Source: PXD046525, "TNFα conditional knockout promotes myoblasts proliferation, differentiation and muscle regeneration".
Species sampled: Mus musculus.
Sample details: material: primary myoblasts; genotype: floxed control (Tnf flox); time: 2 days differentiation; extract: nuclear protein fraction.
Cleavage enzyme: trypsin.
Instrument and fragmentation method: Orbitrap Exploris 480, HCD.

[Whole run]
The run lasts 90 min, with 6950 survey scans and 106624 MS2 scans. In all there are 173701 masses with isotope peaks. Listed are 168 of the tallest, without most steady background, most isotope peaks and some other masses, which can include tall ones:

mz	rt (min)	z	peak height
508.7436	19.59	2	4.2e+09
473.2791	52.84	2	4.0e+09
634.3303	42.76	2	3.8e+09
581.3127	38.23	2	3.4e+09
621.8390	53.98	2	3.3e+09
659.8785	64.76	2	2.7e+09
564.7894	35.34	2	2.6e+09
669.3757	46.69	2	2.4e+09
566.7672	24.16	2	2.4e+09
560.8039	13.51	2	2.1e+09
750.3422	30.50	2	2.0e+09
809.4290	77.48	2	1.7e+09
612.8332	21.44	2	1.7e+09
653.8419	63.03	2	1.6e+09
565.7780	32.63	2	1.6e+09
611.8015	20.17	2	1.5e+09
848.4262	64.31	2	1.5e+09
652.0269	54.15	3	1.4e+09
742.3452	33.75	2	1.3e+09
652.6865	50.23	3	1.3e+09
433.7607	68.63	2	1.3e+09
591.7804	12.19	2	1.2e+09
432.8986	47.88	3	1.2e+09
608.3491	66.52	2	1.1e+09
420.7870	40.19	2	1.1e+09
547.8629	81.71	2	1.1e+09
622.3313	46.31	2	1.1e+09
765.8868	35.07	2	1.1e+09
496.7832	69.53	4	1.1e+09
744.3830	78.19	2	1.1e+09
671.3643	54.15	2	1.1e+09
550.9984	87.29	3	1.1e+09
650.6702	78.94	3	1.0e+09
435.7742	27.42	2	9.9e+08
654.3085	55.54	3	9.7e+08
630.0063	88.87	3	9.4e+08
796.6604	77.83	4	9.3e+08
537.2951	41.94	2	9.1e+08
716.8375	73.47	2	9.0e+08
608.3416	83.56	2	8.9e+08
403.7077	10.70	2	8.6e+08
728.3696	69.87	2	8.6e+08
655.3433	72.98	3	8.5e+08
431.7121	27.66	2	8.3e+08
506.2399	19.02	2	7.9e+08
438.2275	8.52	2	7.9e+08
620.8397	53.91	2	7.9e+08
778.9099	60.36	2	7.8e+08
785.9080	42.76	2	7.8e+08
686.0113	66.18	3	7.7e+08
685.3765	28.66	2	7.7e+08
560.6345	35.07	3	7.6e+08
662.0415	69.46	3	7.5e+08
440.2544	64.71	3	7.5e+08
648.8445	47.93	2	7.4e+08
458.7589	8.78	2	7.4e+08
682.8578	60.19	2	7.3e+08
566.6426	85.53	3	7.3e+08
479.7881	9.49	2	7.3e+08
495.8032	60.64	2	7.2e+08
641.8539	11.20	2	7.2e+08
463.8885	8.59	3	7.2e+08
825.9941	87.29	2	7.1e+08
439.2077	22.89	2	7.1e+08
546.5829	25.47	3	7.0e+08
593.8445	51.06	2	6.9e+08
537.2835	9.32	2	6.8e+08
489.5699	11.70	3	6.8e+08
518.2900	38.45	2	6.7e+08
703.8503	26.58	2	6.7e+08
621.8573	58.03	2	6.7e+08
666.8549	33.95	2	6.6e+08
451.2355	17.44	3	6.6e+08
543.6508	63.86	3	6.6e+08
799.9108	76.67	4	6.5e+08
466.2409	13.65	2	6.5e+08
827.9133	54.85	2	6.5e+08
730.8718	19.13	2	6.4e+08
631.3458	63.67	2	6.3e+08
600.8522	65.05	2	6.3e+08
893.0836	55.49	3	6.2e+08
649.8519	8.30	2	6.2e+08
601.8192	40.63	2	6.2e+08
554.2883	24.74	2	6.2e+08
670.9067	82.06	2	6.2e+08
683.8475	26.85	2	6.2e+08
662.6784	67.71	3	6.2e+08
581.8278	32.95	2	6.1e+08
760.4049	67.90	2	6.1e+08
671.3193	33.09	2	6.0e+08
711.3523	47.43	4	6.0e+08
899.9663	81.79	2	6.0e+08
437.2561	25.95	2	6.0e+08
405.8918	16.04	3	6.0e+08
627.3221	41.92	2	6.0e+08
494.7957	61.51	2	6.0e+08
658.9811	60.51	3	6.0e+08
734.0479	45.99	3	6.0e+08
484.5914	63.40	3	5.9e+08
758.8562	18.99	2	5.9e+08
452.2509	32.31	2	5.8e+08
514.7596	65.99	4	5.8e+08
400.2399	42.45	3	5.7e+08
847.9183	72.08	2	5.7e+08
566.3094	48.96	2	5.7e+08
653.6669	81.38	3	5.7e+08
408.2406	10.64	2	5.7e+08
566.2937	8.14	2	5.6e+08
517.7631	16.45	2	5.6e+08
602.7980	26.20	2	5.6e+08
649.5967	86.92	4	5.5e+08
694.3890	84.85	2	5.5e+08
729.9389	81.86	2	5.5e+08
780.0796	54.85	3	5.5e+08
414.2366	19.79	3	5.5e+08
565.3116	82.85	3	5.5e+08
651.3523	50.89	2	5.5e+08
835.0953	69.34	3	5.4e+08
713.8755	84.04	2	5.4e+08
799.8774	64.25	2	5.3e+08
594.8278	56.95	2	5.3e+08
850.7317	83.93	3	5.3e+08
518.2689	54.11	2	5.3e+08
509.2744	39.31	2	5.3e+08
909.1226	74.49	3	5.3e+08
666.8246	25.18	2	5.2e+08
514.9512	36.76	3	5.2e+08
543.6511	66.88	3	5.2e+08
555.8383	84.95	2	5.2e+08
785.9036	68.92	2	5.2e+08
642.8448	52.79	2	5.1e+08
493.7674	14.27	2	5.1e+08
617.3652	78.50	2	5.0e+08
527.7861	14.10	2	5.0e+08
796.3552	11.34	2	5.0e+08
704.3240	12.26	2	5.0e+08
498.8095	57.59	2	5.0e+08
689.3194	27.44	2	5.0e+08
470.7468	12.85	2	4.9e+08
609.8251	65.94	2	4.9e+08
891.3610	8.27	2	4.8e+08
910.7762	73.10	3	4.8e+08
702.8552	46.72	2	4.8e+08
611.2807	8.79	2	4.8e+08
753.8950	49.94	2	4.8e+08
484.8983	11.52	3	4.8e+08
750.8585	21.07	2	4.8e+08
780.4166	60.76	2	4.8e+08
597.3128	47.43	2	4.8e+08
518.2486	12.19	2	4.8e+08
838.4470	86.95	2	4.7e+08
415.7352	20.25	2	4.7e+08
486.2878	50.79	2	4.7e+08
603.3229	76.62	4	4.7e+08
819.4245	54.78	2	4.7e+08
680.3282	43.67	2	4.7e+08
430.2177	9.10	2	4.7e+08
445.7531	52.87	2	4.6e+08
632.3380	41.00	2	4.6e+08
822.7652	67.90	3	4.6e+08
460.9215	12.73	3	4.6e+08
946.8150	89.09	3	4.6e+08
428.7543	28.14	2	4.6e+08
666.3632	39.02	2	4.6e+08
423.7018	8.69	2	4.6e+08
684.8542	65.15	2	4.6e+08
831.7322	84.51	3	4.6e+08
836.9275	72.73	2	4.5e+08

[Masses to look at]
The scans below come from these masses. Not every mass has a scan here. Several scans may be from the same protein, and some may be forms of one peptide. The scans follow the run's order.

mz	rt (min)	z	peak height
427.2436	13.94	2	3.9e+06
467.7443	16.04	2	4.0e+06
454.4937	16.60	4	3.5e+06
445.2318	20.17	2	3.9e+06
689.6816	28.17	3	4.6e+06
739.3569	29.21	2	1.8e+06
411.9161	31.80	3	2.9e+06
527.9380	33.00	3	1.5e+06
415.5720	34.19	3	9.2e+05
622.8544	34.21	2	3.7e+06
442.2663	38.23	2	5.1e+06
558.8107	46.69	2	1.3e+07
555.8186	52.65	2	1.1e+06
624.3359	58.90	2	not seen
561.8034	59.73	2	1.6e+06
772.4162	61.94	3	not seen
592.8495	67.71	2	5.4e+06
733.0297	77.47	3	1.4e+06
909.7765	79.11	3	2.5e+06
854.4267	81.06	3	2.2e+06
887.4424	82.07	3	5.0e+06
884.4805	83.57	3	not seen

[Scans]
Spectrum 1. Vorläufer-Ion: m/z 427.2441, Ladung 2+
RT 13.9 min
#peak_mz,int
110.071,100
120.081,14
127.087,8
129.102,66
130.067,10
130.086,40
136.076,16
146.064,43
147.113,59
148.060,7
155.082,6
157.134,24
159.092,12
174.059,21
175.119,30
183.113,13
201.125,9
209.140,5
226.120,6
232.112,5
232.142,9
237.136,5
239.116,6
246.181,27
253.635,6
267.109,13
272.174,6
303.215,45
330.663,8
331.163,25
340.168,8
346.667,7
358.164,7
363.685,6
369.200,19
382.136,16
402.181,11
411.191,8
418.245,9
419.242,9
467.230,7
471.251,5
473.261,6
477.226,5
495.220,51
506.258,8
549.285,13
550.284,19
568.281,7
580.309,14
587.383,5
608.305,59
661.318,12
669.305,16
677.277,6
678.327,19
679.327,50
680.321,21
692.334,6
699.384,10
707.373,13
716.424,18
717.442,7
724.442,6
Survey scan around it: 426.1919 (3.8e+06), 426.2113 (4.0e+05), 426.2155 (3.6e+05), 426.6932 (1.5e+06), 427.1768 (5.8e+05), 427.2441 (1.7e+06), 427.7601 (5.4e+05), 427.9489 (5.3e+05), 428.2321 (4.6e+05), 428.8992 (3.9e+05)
Shortlist:
- HEDLIVK (99%)
What each peak is: immonium H 110.071, y1-H2O 129.102, y1-NH3 130.086, y1 147.113, a2 239.116, y2 246.181, b2 267.109, internal EDL 358.164, b3 382.136, b4 495.220, a5 580.309, y5 587.383, b5 608.305, b6 707.373, y6 716.424

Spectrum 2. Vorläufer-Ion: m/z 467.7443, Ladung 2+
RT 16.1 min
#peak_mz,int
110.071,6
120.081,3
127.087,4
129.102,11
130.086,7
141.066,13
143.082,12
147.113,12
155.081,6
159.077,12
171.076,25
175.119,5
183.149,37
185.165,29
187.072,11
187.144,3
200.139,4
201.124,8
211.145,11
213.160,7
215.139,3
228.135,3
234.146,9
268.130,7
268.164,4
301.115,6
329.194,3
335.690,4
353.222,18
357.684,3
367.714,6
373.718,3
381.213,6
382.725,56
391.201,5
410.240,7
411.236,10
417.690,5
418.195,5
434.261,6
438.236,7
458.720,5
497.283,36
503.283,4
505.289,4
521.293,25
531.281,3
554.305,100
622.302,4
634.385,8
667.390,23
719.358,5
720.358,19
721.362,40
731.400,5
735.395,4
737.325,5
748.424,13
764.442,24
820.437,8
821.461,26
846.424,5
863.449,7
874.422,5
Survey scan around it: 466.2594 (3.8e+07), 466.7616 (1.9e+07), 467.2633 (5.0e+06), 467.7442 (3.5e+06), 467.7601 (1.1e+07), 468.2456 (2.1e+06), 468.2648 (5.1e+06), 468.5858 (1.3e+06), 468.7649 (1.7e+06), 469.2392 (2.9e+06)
Shortlist:
- AN(+0.98)NLSSLSK (99%)
What each peak is: y1-H2O 129.102, y1-NH3 130.086, y1 147.113, a2 159.077, b2 187.072, y2 234.146, b3 301.115, y4 434.261, y5-H2O 503.283, y5 521.293, y6 634.385, y7-NH3 731.400, y7 748.424, y8-NH3 846.424, y8 863.449

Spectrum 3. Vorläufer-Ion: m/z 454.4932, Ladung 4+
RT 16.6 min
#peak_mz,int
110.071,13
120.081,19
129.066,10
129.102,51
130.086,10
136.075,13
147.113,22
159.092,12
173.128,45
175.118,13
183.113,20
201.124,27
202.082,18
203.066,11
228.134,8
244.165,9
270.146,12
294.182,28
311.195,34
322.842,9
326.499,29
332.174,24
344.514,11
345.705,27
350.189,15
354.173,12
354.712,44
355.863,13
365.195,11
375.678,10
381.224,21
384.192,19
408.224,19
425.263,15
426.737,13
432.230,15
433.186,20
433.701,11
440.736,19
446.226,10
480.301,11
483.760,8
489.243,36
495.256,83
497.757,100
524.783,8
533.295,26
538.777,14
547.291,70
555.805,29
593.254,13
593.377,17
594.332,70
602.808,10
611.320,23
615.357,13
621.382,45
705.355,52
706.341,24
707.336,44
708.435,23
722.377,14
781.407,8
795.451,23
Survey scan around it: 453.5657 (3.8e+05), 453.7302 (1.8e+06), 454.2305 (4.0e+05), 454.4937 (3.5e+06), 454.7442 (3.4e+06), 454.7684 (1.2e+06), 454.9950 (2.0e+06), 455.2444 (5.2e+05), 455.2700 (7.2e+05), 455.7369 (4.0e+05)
Shortlist:
- KNKGDSHLNVQVSNFK (99%)
What each peak is: immonium H 110.071, immonium F 120.081, y1-H2O 129.102, y1-NH3 130.086, y1 147.113, internal SN 202.082, internal DS 203.066, internal LN 228.134, y2 294.182, b9 3+ 332.174, b10 3+ 365.195, b7-NH3 2+ 375.678, b7 2+ 384.192, y3 408.224, b8 2+ 440.736, b9-NH3 2+ 489.243, y4 495.256, b9 2+ 497.757, b10-NH3 2+ 538.777, b10 2+ 547.291, b11-NH3 2+ 602.808, b11 2+ 611.320, y6-NH3 705.355, y6 722.377

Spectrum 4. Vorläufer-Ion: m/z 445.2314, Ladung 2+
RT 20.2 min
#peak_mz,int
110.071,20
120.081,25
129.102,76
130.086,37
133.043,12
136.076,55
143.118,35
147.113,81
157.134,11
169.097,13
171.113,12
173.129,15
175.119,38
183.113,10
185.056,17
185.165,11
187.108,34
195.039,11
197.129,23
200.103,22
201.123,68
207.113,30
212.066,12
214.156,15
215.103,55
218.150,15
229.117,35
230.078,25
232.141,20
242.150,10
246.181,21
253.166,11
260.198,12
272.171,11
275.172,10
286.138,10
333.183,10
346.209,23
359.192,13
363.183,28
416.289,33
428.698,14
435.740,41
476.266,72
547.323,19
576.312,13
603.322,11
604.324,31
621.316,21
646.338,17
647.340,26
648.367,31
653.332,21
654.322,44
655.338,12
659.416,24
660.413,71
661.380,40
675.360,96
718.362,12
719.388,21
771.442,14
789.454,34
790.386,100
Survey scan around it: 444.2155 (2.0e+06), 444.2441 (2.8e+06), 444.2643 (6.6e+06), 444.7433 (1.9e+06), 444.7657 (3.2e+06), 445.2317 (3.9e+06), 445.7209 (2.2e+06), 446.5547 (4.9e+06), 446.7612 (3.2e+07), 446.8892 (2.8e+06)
Shortlist:
- VDAQLMGR (99%)
What each peak is: y1 175.119, a2 187.108, b2 215.103, y2 232.141, b3 286.138, y3 363.183, y4 476.266, y5 604.324, y6 675.360, y7 790.386

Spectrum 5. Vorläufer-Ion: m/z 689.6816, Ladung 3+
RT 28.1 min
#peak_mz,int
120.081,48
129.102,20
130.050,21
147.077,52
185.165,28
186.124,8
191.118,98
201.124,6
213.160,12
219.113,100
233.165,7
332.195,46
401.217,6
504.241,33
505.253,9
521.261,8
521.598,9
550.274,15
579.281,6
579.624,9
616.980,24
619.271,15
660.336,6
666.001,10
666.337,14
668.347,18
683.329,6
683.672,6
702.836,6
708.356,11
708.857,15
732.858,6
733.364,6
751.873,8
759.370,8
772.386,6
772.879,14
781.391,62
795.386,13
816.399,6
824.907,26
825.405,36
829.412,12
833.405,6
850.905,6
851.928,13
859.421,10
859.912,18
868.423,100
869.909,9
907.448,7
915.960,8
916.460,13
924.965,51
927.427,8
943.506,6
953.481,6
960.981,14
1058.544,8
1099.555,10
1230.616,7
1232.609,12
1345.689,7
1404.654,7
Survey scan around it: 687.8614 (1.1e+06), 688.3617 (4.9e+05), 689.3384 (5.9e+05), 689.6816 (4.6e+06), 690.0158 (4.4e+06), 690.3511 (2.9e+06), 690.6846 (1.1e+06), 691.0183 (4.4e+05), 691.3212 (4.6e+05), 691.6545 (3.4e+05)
Shortlist: none found

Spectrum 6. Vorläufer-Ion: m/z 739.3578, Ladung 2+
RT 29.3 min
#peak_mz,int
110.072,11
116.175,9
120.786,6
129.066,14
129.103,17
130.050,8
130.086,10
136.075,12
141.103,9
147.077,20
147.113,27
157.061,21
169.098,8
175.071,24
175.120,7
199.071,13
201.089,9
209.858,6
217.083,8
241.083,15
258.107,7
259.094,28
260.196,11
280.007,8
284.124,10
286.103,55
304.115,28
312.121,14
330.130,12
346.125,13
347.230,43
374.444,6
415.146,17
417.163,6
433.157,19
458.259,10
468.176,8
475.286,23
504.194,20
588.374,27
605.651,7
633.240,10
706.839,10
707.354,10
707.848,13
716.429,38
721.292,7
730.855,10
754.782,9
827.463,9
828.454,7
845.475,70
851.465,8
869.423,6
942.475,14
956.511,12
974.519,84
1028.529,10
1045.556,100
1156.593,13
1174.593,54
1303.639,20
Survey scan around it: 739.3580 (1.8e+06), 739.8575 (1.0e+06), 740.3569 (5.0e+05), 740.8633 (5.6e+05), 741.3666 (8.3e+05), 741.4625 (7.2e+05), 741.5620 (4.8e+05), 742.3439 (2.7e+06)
Shortlist:
- SSEEAEEQLQSLK (99%)
What each peak is: y1-H2O 129.103, y1-NH3 130.086, a2 147.077, y1 147.113, b2-H2O 157.061, b2 175.071, internal SE-H2O 199.071, internal EA 201.089, internal SE 217.083, internal EE-H2O 241.083, internal EQ 258.107, internal EE 259.094, y2 260.196, b3-H2O 286.103, b3 304.115, internal EEA-H2O 312.121, internal EEA 330.130, internal SEE 346.125, y3 347.230, b4-H2O 415.146, internal SEEA 417.163, b4 433.157, y4-NH3 458.259, y4 475.286, b5 504.194, y5 588.374, b6 633.240, y6 716.429, y7-H2O 827.463, y7-NH3 828.454, y7 845.475, y8-H2O 956.511, y8 974.519, y9-NH3 1028.529, y9 1045.556, y10-H2O 1156.593, y10 1174.593, y11 1303.639

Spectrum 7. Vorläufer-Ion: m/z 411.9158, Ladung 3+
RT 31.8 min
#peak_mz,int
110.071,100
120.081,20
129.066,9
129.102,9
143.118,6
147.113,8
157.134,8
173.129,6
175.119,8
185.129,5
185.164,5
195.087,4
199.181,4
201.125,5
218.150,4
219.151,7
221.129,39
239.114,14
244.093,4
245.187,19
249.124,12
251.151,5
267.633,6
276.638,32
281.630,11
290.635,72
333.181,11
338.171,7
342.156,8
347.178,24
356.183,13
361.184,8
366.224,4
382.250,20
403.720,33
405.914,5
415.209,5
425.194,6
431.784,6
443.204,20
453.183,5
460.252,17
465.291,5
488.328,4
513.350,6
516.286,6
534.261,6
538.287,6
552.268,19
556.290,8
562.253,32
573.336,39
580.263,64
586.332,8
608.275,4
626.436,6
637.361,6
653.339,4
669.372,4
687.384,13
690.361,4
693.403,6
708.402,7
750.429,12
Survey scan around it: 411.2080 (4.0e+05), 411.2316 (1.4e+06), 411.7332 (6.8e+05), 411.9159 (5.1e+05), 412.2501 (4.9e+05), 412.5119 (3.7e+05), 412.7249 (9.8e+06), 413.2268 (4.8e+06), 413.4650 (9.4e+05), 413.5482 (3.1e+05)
Shortlist:
- EELVHLIKPR (99%)
What each peak is: immonium H 110.071, y1 175.119, y6 2+ 382.250, precursor-H2O 3+ 405.914, y7 2+ 431.784, y8 2+ 488.328, y4 513.350, y5 626.436

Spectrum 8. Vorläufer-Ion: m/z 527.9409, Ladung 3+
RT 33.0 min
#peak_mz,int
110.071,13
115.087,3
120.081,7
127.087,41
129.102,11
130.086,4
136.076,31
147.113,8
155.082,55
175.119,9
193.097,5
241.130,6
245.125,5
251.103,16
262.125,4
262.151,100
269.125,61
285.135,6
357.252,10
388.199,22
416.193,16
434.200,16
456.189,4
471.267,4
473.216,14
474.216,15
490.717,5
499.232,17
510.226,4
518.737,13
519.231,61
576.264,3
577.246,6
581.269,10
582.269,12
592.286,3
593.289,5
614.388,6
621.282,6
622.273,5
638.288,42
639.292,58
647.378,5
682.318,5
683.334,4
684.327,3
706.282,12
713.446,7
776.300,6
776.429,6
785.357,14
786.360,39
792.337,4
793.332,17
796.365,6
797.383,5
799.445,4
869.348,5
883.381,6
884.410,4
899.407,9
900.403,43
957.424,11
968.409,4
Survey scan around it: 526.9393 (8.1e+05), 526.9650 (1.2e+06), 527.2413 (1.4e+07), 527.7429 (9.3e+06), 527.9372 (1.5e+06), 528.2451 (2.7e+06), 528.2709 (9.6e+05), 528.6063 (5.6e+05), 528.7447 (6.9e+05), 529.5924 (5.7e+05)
Shortlist:
- HFYEEYVEKPLK (90%)
What each peak is: immonium H 110.071, immonium F 120.081, y1-H2O 129.102, y1-NH3 130.086, immonium Y 136.076, y1 147.113, b2 285.135, y3 357.252, b4 577.246, y5 614.388, b5 706.282, y6 713.446, b6 869.348, b7 968.409

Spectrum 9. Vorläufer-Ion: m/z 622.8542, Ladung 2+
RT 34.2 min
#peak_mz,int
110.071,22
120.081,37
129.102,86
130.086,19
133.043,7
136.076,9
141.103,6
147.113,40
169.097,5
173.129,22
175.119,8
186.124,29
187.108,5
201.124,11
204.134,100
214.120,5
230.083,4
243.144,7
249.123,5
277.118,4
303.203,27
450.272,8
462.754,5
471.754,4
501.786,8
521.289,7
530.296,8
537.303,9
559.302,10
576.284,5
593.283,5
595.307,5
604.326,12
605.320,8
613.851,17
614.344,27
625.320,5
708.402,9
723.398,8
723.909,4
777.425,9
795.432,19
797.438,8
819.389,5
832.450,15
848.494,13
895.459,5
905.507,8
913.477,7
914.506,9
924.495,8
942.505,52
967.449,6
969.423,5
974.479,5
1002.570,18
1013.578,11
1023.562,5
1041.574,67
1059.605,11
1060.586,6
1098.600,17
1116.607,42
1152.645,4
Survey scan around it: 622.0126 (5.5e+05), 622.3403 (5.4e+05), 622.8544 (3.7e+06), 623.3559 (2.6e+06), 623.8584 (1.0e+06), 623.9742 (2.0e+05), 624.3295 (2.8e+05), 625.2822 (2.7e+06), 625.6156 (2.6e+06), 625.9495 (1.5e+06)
Shortlist:
- KGGPGPTLSFVGK (99%)
What each peak is: immonium F 120.081, y1-H2O 129.102, y1-NH3 130.086, y1 147.113, b2-NH3 169.097, internal LS-CO 173.129, b2 186.124, y2-NH3 187.108, internal LS 201.124, y2 204.134, b3 243.144, y3 303.203, y4 450.272, b10-H2O 2+ 462.754, b10 2+ 471.754, y10 2+ 501.786, b11 2+ 521.289, y11 2+ 530.296, y5 537.303, precursor-H2O 2+ 613.851, precursor-NH3 2+ 614.344, b8 708.402, b9-H2O 777.425, b9 795.432, y8 848.494, y9 905.507, a10 914.506, b10-H2O 924.495, b10 942.505, y10 1002.570, a11 1013.578, b11-H2O 1023.562, b11 1041.574, b12 1098.600, y12 1116.607

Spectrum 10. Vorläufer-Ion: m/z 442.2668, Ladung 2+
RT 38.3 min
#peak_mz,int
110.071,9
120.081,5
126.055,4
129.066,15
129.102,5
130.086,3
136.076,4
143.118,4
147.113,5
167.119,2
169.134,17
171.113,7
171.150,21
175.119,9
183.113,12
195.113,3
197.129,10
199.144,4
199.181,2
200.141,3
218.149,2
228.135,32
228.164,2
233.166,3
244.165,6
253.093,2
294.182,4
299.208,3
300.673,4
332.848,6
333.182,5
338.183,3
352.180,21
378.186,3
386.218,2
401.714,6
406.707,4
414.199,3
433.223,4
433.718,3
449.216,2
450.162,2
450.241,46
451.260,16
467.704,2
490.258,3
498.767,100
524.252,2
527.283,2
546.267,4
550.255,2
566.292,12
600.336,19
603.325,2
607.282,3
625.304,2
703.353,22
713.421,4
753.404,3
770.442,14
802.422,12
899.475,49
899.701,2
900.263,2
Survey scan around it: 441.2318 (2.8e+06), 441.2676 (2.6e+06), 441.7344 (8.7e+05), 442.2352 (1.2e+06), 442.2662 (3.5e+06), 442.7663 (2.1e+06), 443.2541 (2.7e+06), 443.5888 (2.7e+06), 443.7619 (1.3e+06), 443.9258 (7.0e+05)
Shortlist:
- IGNIEIPK (85%)
- IGINEIPK (5%)
What each peak is (best match): y1-H2O 129.102, y1-NH3 130.086, a2 143.118, y1 147.113, b2 171.113, y2 244.165, b5 527.283, y6 713.421, y7 770.442
Probable second peptide in the scan: GAVVPPVHDIYR/3 at m/z 441.58, with b2 129.066, y1 175.119, b3 228.135, y2 338.183, y4 566.292, y5 703.353, y6 802.422, y7 899.475

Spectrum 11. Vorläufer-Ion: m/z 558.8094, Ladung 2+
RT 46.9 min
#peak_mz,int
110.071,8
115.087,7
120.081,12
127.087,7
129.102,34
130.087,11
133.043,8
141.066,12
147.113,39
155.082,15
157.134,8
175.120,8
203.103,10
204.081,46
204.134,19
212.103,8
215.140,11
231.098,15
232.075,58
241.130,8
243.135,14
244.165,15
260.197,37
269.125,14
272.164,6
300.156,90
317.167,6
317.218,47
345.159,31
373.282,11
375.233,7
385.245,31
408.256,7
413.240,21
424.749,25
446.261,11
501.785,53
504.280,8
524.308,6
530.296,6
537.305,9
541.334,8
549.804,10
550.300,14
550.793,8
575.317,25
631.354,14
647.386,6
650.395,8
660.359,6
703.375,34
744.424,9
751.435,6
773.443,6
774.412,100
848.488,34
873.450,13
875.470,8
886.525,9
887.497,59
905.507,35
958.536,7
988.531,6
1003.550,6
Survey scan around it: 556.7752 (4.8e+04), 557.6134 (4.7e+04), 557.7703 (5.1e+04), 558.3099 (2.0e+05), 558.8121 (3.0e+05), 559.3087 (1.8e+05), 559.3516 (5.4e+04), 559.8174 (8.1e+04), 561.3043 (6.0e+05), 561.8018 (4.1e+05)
Against scan 9, this peptide measures about 128.09 Da lighter. Recurring here: scan 9's y1, y2, y5, y8, y9, y10 2+ and y11 2+.
Shortlist:
- GGPGPTLSFVGK (99%)
What each peak is: immonium F 120.081, y1-H2O 129.102, y1-NH3 130.087, y1 147.113, y2 204.134, b3 212.103, a4 241.130, b4 269.125, y8 2+ 424.749, y10 2+ 501.785, y11 2+ 530.296, y5 537.305, precursor-H2O 2+ 549.804, y6 650.395, y7 751.435, y8 848.488, y9-H2O 887.497, y9 905.507

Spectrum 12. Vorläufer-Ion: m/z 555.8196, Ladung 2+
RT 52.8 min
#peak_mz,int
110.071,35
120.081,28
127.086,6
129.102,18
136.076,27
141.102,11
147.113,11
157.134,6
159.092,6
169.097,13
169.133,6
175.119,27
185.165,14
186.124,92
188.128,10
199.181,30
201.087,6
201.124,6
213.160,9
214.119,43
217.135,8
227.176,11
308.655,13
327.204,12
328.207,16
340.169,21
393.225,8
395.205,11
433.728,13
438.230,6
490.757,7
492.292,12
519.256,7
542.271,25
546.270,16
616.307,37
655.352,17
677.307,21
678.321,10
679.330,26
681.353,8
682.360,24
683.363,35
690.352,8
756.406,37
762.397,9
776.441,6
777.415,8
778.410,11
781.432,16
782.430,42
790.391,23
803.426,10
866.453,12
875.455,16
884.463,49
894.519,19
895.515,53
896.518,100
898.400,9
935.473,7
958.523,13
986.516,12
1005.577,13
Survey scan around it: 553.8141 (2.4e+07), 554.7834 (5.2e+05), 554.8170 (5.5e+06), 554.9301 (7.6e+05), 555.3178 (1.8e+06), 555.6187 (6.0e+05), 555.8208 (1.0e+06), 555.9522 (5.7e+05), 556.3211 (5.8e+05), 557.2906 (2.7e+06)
Shortlist:
- ILQTYVAFR (99%)
What each peak is: immonium F 120.081, immonium Y 136.076, y1 175.119, a2 199.181, b2 227.176, y3 393.225, y7-H2O 2+ 433.728, y4 492.292, y5 655.352, y6 756.406, y7-H2O 866.453, y7 884.463

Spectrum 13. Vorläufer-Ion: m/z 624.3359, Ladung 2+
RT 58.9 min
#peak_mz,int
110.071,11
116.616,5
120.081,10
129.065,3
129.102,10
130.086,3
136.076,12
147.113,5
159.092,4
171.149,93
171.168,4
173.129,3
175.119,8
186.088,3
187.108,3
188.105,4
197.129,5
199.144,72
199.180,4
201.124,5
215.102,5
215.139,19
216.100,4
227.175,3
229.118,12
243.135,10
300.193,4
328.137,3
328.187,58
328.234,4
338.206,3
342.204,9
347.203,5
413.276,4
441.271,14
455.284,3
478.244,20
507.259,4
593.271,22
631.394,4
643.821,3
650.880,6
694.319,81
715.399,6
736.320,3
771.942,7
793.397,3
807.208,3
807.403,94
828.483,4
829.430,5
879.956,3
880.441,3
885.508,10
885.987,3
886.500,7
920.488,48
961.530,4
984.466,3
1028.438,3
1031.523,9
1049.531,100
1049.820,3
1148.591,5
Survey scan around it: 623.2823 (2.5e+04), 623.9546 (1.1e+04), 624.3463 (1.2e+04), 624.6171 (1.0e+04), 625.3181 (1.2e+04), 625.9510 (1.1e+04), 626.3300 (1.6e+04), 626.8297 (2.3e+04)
Shortlist:
- VVEILTDMTAR (99%)
What each peak is: a2 171.149, y1 175.119, internal LT-H2O 197.129, b2 199.144, internal IL-CO 199.180, internal VE-CO 201.124, internal LT 215.139, internal IL 227.175, internal VE 229.118, internal EI 243.135, a3 300.193, b3 328.187, internal VEI 342.204, y3 347.203, a4 413.276, b4 441.271, internal VEIL 455.284, y4 478.244, y5 593.271, y6 694.319, y7 807.403, y8 920.488, y9-H2O 1031.523, y9 1049.531, y10 1148.591

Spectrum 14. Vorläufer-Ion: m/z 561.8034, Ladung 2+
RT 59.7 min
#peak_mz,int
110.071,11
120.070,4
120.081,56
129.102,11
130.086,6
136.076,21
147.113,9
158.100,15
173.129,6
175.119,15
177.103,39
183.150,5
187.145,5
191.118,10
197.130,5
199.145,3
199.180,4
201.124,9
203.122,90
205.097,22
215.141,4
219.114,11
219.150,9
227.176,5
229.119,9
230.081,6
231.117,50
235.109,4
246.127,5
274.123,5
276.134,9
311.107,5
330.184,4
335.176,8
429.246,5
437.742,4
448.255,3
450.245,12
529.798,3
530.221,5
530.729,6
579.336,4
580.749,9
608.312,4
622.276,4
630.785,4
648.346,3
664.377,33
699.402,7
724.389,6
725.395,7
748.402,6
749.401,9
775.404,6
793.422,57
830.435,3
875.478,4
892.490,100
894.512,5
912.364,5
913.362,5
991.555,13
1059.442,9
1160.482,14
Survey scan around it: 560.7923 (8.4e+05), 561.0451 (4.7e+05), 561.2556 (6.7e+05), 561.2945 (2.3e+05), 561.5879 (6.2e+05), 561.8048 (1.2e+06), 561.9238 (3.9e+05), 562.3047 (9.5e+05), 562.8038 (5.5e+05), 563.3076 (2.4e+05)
Shortlist:
- MVVETLFQR (99%)
What each peak is: immonium F 120.081, y1 175.119, internal TL-CO 187.145, internal TL-H2O 197.130, internal VV 199.145, internal VE-CO 201.124, a2 203.122, internal TL 215.141, internal VE 229.119, b2 231.117, internal FQ 276.134, b3 330.184, y7-H2O 2+ 437.742, y3 450.245, y5 664.377, y6-H2O 775.404, y6 793.422, y7 892.490, y8 991.555

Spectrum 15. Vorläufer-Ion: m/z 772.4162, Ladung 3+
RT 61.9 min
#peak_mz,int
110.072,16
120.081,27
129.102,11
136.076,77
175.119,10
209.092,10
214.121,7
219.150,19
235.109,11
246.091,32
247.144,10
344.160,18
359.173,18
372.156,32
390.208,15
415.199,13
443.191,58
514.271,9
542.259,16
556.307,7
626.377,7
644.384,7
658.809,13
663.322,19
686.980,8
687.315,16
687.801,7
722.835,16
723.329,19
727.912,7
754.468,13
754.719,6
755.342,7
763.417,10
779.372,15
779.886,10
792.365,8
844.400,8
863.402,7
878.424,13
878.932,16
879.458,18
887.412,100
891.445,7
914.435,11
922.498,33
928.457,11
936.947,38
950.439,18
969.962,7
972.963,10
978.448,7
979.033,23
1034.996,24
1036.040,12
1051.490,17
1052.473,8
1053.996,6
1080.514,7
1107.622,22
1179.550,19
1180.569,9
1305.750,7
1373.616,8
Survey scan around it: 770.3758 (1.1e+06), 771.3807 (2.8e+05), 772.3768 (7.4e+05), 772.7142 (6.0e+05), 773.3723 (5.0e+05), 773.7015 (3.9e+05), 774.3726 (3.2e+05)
Shortlist:
- MNILSSQSPLHPSTLNAVIHR (90%)
What each peak is: immonium H 110.072, y1 175.119, b2 246.091, b3 359.173, b5-NH3 542.259, y13 2+ 727.912, b8-NH3 844.400, y17 2+ 922.498, y18 2+ 979.033, y10 1107.622

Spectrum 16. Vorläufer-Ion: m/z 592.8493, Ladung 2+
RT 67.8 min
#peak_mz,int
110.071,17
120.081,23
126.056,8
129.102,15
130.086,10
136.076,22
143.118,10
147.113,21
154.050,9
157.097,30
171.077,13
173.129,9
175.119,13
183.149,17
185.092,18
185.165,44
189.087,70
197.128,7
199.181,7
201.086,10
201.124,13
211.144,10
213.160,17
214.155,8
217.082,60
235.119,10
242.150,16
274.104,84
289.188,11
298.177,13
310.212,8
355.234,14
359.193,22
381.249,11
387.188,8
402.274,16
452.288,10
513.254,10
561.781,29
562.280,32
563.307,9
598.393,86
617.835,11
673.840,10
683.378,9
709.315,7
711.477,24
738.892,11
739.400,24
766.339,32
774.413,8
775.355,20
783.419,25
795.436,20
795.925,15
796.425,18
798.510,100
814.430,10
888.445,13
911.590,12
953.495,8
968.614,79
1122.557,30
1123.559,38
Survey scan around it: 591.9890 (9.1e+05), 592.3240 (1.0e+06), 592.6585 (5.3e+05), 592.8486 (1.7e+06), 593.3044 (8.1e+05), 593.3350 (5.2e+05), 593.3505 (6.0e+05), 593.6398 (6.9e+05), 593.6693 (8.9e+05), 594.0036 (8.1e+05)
Shortlist:
- SEGLSLPVLAAK (99%)
What each peak is: y1-H2O 129.102, y1-NH3 130.086, y1 147.113, internal LP-CO 183.149, internal VL-CO 185.165, a2 189.087, internal PV 197.128, y2-NH3 201.124, internal LP 211.144, internal VL 213.160, b2 217.082, b3 274.104, y3 289.188, internal LPV 310.212, internal VLAA 355.234, a4 359.193, internal PVLA 381.249, b4 387.188, y4 402.274, internal PVLAA 452.288, y6 598.393, y7 711.477, b8 783.419, y8 798.510, y9 911.590, y10 968.614
Probable second peptide in the scan: SPLLQLPHIEEDNLR/3 at m/z 591.99, with y1 175.119, b2 185.092, b3 298.177, y6 775.355, y7 888.445, y9 1122.557

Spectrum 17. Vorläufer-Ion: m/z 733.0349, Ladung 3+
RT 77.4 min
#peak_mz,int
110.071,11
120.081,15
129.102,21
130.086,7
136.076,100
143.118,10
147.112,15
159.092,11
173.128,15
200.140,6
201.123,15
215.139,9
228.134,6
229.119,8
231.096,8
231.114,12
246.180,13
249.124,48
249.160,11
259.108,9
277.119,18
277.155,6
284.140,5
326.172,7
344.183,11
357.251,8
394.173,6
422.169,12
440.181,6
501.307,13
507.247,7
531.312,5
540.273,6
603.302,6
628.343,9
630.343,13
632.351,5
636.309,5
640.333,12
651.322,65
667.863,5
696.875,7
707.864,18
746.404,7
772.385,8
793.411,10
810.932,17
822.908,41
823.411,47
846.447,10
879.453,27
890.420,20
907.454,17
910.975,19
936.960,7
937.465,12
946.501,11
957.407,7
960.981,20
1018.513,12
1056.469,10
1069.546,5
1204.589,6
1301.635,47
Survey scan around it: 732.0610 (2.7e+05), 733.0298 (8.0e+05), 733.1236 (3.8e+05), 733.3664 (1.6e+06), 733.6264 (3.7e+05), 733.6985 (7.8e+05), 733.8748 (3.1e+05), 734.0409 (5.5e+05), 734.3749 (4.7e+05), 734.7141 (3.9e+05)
Shortlist:
- EFYLTEIPWKDEDDAVVK (90%)
What each peak is: immonium F 120.081, y1-H2O 129.102, y1-NH3 130.086, immonium Y 136.076, y1 147.112, immonium W 159.092, y3 2+ 173.128, internal LT 215.139, internal TE 231.096, y2 246.180, a2 249.124, internal YL-CO 249.160, b2-H2O 259.108, b2 277.119, internal YL 277.155, internal PW 284.140, internal LTE-H2O 326.172, internal LTE 344.183, b3-H2O 422.169, b3 440.181, internal YLTE 507.247, y5 531.312, b5-H2O 636.309, y11 2+ 651.322, y12 2+ 707.864, y13 2+ 772.385, y14 2+ 822.908, y14 2+ iso1 823.411, y15 2+ 879.453, y8 890.420, y16 2+ 960.981, y9 1018.513, y10 1204.589, y11 1301.635

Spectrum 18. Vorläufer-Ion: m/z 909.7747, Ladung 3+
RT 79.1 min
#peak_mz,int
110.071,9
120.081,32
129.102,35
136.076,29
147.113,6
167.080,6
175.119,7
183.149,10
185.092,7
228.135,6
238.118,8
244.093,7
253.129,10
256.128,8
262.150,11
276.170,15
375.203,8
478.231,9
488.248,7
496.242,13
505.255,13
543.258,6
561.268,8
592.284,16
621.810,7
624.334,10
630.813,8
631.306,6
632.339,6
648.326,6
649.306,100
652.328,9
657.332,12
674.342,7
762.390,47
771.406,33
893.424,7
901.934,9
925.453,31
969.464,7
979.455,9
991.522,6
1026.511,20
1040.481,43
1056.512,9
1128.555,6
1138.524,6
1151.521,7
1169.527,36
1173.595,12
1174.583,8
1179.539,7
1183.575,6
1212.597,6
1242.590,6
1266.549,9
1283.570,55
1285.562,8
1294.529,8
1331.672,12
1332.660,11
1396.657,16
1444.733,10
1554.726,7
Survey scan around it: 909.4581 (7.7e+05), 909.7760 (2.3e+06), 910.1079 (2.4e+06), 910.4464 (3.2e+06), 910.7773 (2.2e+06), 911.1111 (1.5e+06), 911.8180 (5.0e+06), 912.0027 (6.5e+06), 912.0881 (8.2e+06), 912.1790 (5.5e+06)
Shortlist:
- FKPDPSVPSAFSALNEDYIGSGWSR (99%)
What each peak is: immonium F 120.081, immonium Y 136.076, internal PS-H2O 167.080, y1 175.119, internal PS 185.092, internal LN 228.135, internal PSA-H2O 238.118, internal NE 244.093, y4 2+ 253.129, internal PSA 256.128, y2 262.150, b2 276.170, b4 488.248, internal PDPSV 496.242, y4 505.255, internal PSAFSA 561.268, y5 592.284, b12-H2O 2+ 621.810, b12 2+ 630.813, y6-H2O 631.306, y6 649.306, b13-H2O 2+ 657.332, y7 762.390, b7 771.406, b17-NH3 2+ 893.424, b17 2+ 901.934, y8 925.453, b10 1026.511, y9 1040.481, y10-H2O 1151.521, y10 1169.527, b11 1173.595, y11-NH3 1266.549, y11 1283.570, b13 1331.672, y12 1396.657, b14 1444.733, y14 1554.726

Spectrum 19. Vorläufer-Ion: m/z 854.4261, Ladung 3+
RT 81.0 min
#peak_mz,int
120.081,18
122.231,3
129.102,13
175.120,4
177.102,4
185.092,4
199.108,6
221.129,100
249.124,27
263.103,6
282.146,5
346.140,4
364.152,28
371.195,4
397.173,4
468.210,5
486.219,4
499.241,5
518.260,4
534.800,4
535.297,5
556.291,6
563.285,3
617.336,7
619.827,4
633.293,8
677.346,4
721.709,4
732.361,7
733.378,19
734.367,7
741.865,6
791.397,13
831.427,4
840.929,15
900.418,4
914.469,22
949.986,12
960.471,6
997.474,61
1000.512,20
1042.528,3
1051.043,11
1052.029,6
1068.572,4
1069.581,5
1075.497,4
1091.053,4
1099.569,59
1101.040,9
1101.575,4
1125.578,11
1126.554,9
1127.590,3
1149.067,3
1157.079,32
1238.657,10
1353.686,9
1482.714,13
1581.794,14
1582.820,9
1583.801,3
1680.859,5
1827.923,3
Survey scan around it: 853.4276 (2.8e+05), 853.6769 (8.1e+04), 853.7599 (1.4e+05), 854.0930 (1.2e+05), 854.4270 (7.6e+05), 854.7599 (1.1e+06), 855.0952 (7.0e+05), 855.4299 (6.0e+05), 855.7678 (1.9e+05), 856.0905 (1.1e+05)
Shortlist:
- TFDPTTAFVVEDLKPNTEYAFR (99%)
What each peak is: immonium F 120.081, y1 175.120, internal PT 199.108, a2 221.129, b2 249.124, internal FD 263.103, b3-H2O 346.140, b3 364.152, internal PTTA 371.195, y8 2+ 499.241, internal PTTAF 518.260, y4 556.291, y9 2+ 563.285, y10 2+ 619.827, y11 2+ 677.346, y19 3+ 733.378, y12 2+ 741.865, y13 2+ 791.397, b15 2+ 831.427, y14 2+ 840.929, y7 900.418, y15 2+ 914.469, y16 2+ 949.986, y8 997.474, y17 2+ 1000.512, y18-NH3 2+ 1042.528, y18 2+ 1051.043, y19-NH3 2+ 1091.053, y19 2+ 1099.569, y9 1125.578, y20 2+ 1157.079, y10 1238.657, y11 1353.686, y12 1482.714, y13 1581.794, y14 1680.859, y15 1827.923

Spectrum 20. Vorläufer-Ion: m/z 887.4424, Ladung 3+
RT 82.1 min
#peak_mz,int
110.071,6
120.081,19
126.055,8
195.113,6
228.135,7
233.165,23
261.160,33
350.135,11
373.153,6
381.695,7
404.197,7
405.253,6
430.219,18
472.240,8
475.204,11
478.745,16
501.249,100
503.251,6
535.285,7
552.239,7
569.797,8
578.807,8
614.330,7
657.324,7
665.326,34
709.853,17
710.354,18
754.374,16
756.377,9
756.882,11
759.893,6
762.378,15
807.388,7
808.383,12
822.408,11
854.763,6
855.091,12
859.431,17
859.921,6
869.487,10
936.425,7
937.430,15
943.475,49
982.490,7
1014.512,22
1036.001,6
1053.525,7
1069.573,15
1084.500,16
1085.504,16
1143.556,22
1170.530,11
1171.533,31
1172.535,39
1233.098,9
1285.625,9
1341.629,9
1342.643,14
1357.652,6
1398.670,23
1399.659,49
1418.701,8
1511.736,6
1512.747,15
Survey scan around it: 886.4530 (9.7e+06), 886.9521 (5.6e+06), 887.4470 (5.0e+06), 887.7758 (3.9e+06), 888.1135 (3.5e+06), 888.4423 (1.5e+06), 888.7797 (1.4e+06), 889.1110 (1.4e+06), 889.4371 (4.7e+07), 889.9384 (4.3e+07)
Shortlist:
- LDGHELPPPISFDVEAPTMLPPC(+57.02)K (99%)
What each peak is: immonium H 110.071, immonium F 120.081, internal PP 195.113, internal SFD 350.135, b7 2+ 381.695, y3 404.197, internal LPPP 405.253, b8 2+ 430.219, y8 2+ 472.240, b9 2+ 478.745, y4 501.249, b10 2+ 535.285, b5 552.239, b11-H2O 2+ 569.797, b11 2+ 578.807, y5 614.330, internal PPISFD 657.324, b6 665.326, b13 2+ 709.853, b13 2+ iso1 710.354, b7 762.378, b8 859.431, y8 943.475, y9 1014.512, b10 1069.573, y10 1143.556, y12 1357.652, b13 1418.701

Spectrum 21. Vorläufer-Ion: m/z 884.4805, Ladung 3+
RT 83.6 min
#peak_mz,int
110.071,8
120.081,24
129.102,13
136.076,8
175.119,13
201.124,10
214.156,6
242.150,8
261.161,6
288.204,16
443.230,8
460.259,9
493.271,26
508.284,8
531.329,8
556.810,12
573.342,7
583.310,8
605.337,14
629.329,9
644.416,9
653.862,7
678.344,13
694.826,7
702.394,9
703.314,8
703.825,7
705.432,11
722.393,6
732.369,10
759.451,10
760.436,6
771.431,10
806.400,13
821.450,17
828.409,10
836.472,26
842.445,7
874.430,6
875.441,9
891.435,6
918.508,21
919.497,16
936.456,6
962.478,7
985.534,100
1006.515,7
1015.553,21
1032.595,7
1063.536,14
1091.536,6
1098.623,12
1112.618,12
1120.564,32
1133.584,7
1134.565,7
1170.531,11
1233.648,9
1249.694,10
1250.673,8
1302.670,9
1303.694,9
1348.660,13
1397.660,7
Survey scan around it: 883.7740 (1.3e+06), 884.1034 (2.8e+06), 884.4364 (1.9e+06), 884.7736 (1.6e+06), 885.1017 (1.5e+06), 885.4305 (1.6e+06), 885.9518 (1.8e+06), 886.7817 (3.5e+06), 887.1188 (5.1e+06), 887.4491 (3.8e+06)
Shortlist:
- LLHEVLMPVSALDLGGSLQSTSDLR (90%)
What each peak is: immonium H 110.071, y1 175.119, y2 288.204, b4 493.271, internal PVSALD 583.310, y6 678.344, b6 705.432, y7 806.400, b7 836.472, y8 919.497, y9 1006.515, b9 1032.595, y10 1063.536, y11 1120.564, y12 1233.648, y13 1348.660

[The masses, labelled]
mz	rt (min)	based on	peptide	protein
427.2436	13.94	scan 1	HEDLIVK	Ccdc141
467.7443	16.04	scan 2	AN(+0.98)NLSSLSK	Sec22b
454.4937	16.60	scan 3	KNKGDSHLNVQVSNFK	Mtdh
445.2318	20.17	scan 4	VDAQLMGR	Col16a1
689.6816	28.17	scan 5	not assigned	-
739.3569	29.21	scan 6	SSEEAEEQLQSLK	Ccdc141
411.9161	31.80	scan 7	EELVHLIKPR	Ccdc141
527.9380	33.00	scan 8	HFYEEYVEKPLK	Brd7
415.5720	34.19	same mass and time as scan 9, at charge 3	KGGPGPTLSFVGK	Trir
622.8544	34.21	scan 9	KGGPGPTLSFVGK	Trir
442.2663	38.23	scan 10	IGNIEIPK	Guf1
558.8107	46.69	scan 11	GGPGPTLSFVGK	Trir
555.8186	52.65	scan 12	ILQTYVAFR	Ccdc141
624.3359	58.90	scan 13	VVEILTDMTAR	Grb10
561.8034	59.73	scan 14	MVVETLFQR	Nup107
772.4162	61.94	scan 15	MNILSSQSPLHPSTLNAVIHR	Grb10
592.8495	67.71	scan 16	SEGLSLPVLAAK	Ccdc141
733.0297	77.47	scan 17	EFYLTEIPWKDEDDAVVK	Ccdc141
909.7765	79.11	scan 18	FKPDPSVPSAFSALNEDYIGSGWSR	Exog
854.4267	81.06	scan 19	TFDPTTAFVVEDLKPNTEYAFR	Ptprs
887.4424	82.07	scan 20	LDGHELPPPISFDVEAPTMLPPC(+57.02)K	Nxf1
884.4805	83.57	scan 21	LLHEVLMPVSALDLGGSLQSTSDLR	Ccdc141

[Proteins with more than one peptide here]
- Scans 1, 6, 7, 12, 16, 17 and 21: 7 peptides of Coiled-coil domain-containing protein 141 (Ccdc141, E9Q8Q6). These scans cover residues 291-297, 381-392, 560-568, 570-600, 700-724 and 797-806 of its 1531 residues.
- Scans 9 and 11: 2 peptides of Telomerase RNA component interacting RNase (Trir, Q9D735). These scans cover residues 103-115 of its 173 residues.
- Scans 13 and 15: 2 peptides of Growth factor receptor-bound protein 10 (Grb10, Q60760). These scans cover residues 209-219 and 496-516 of its 621 residues.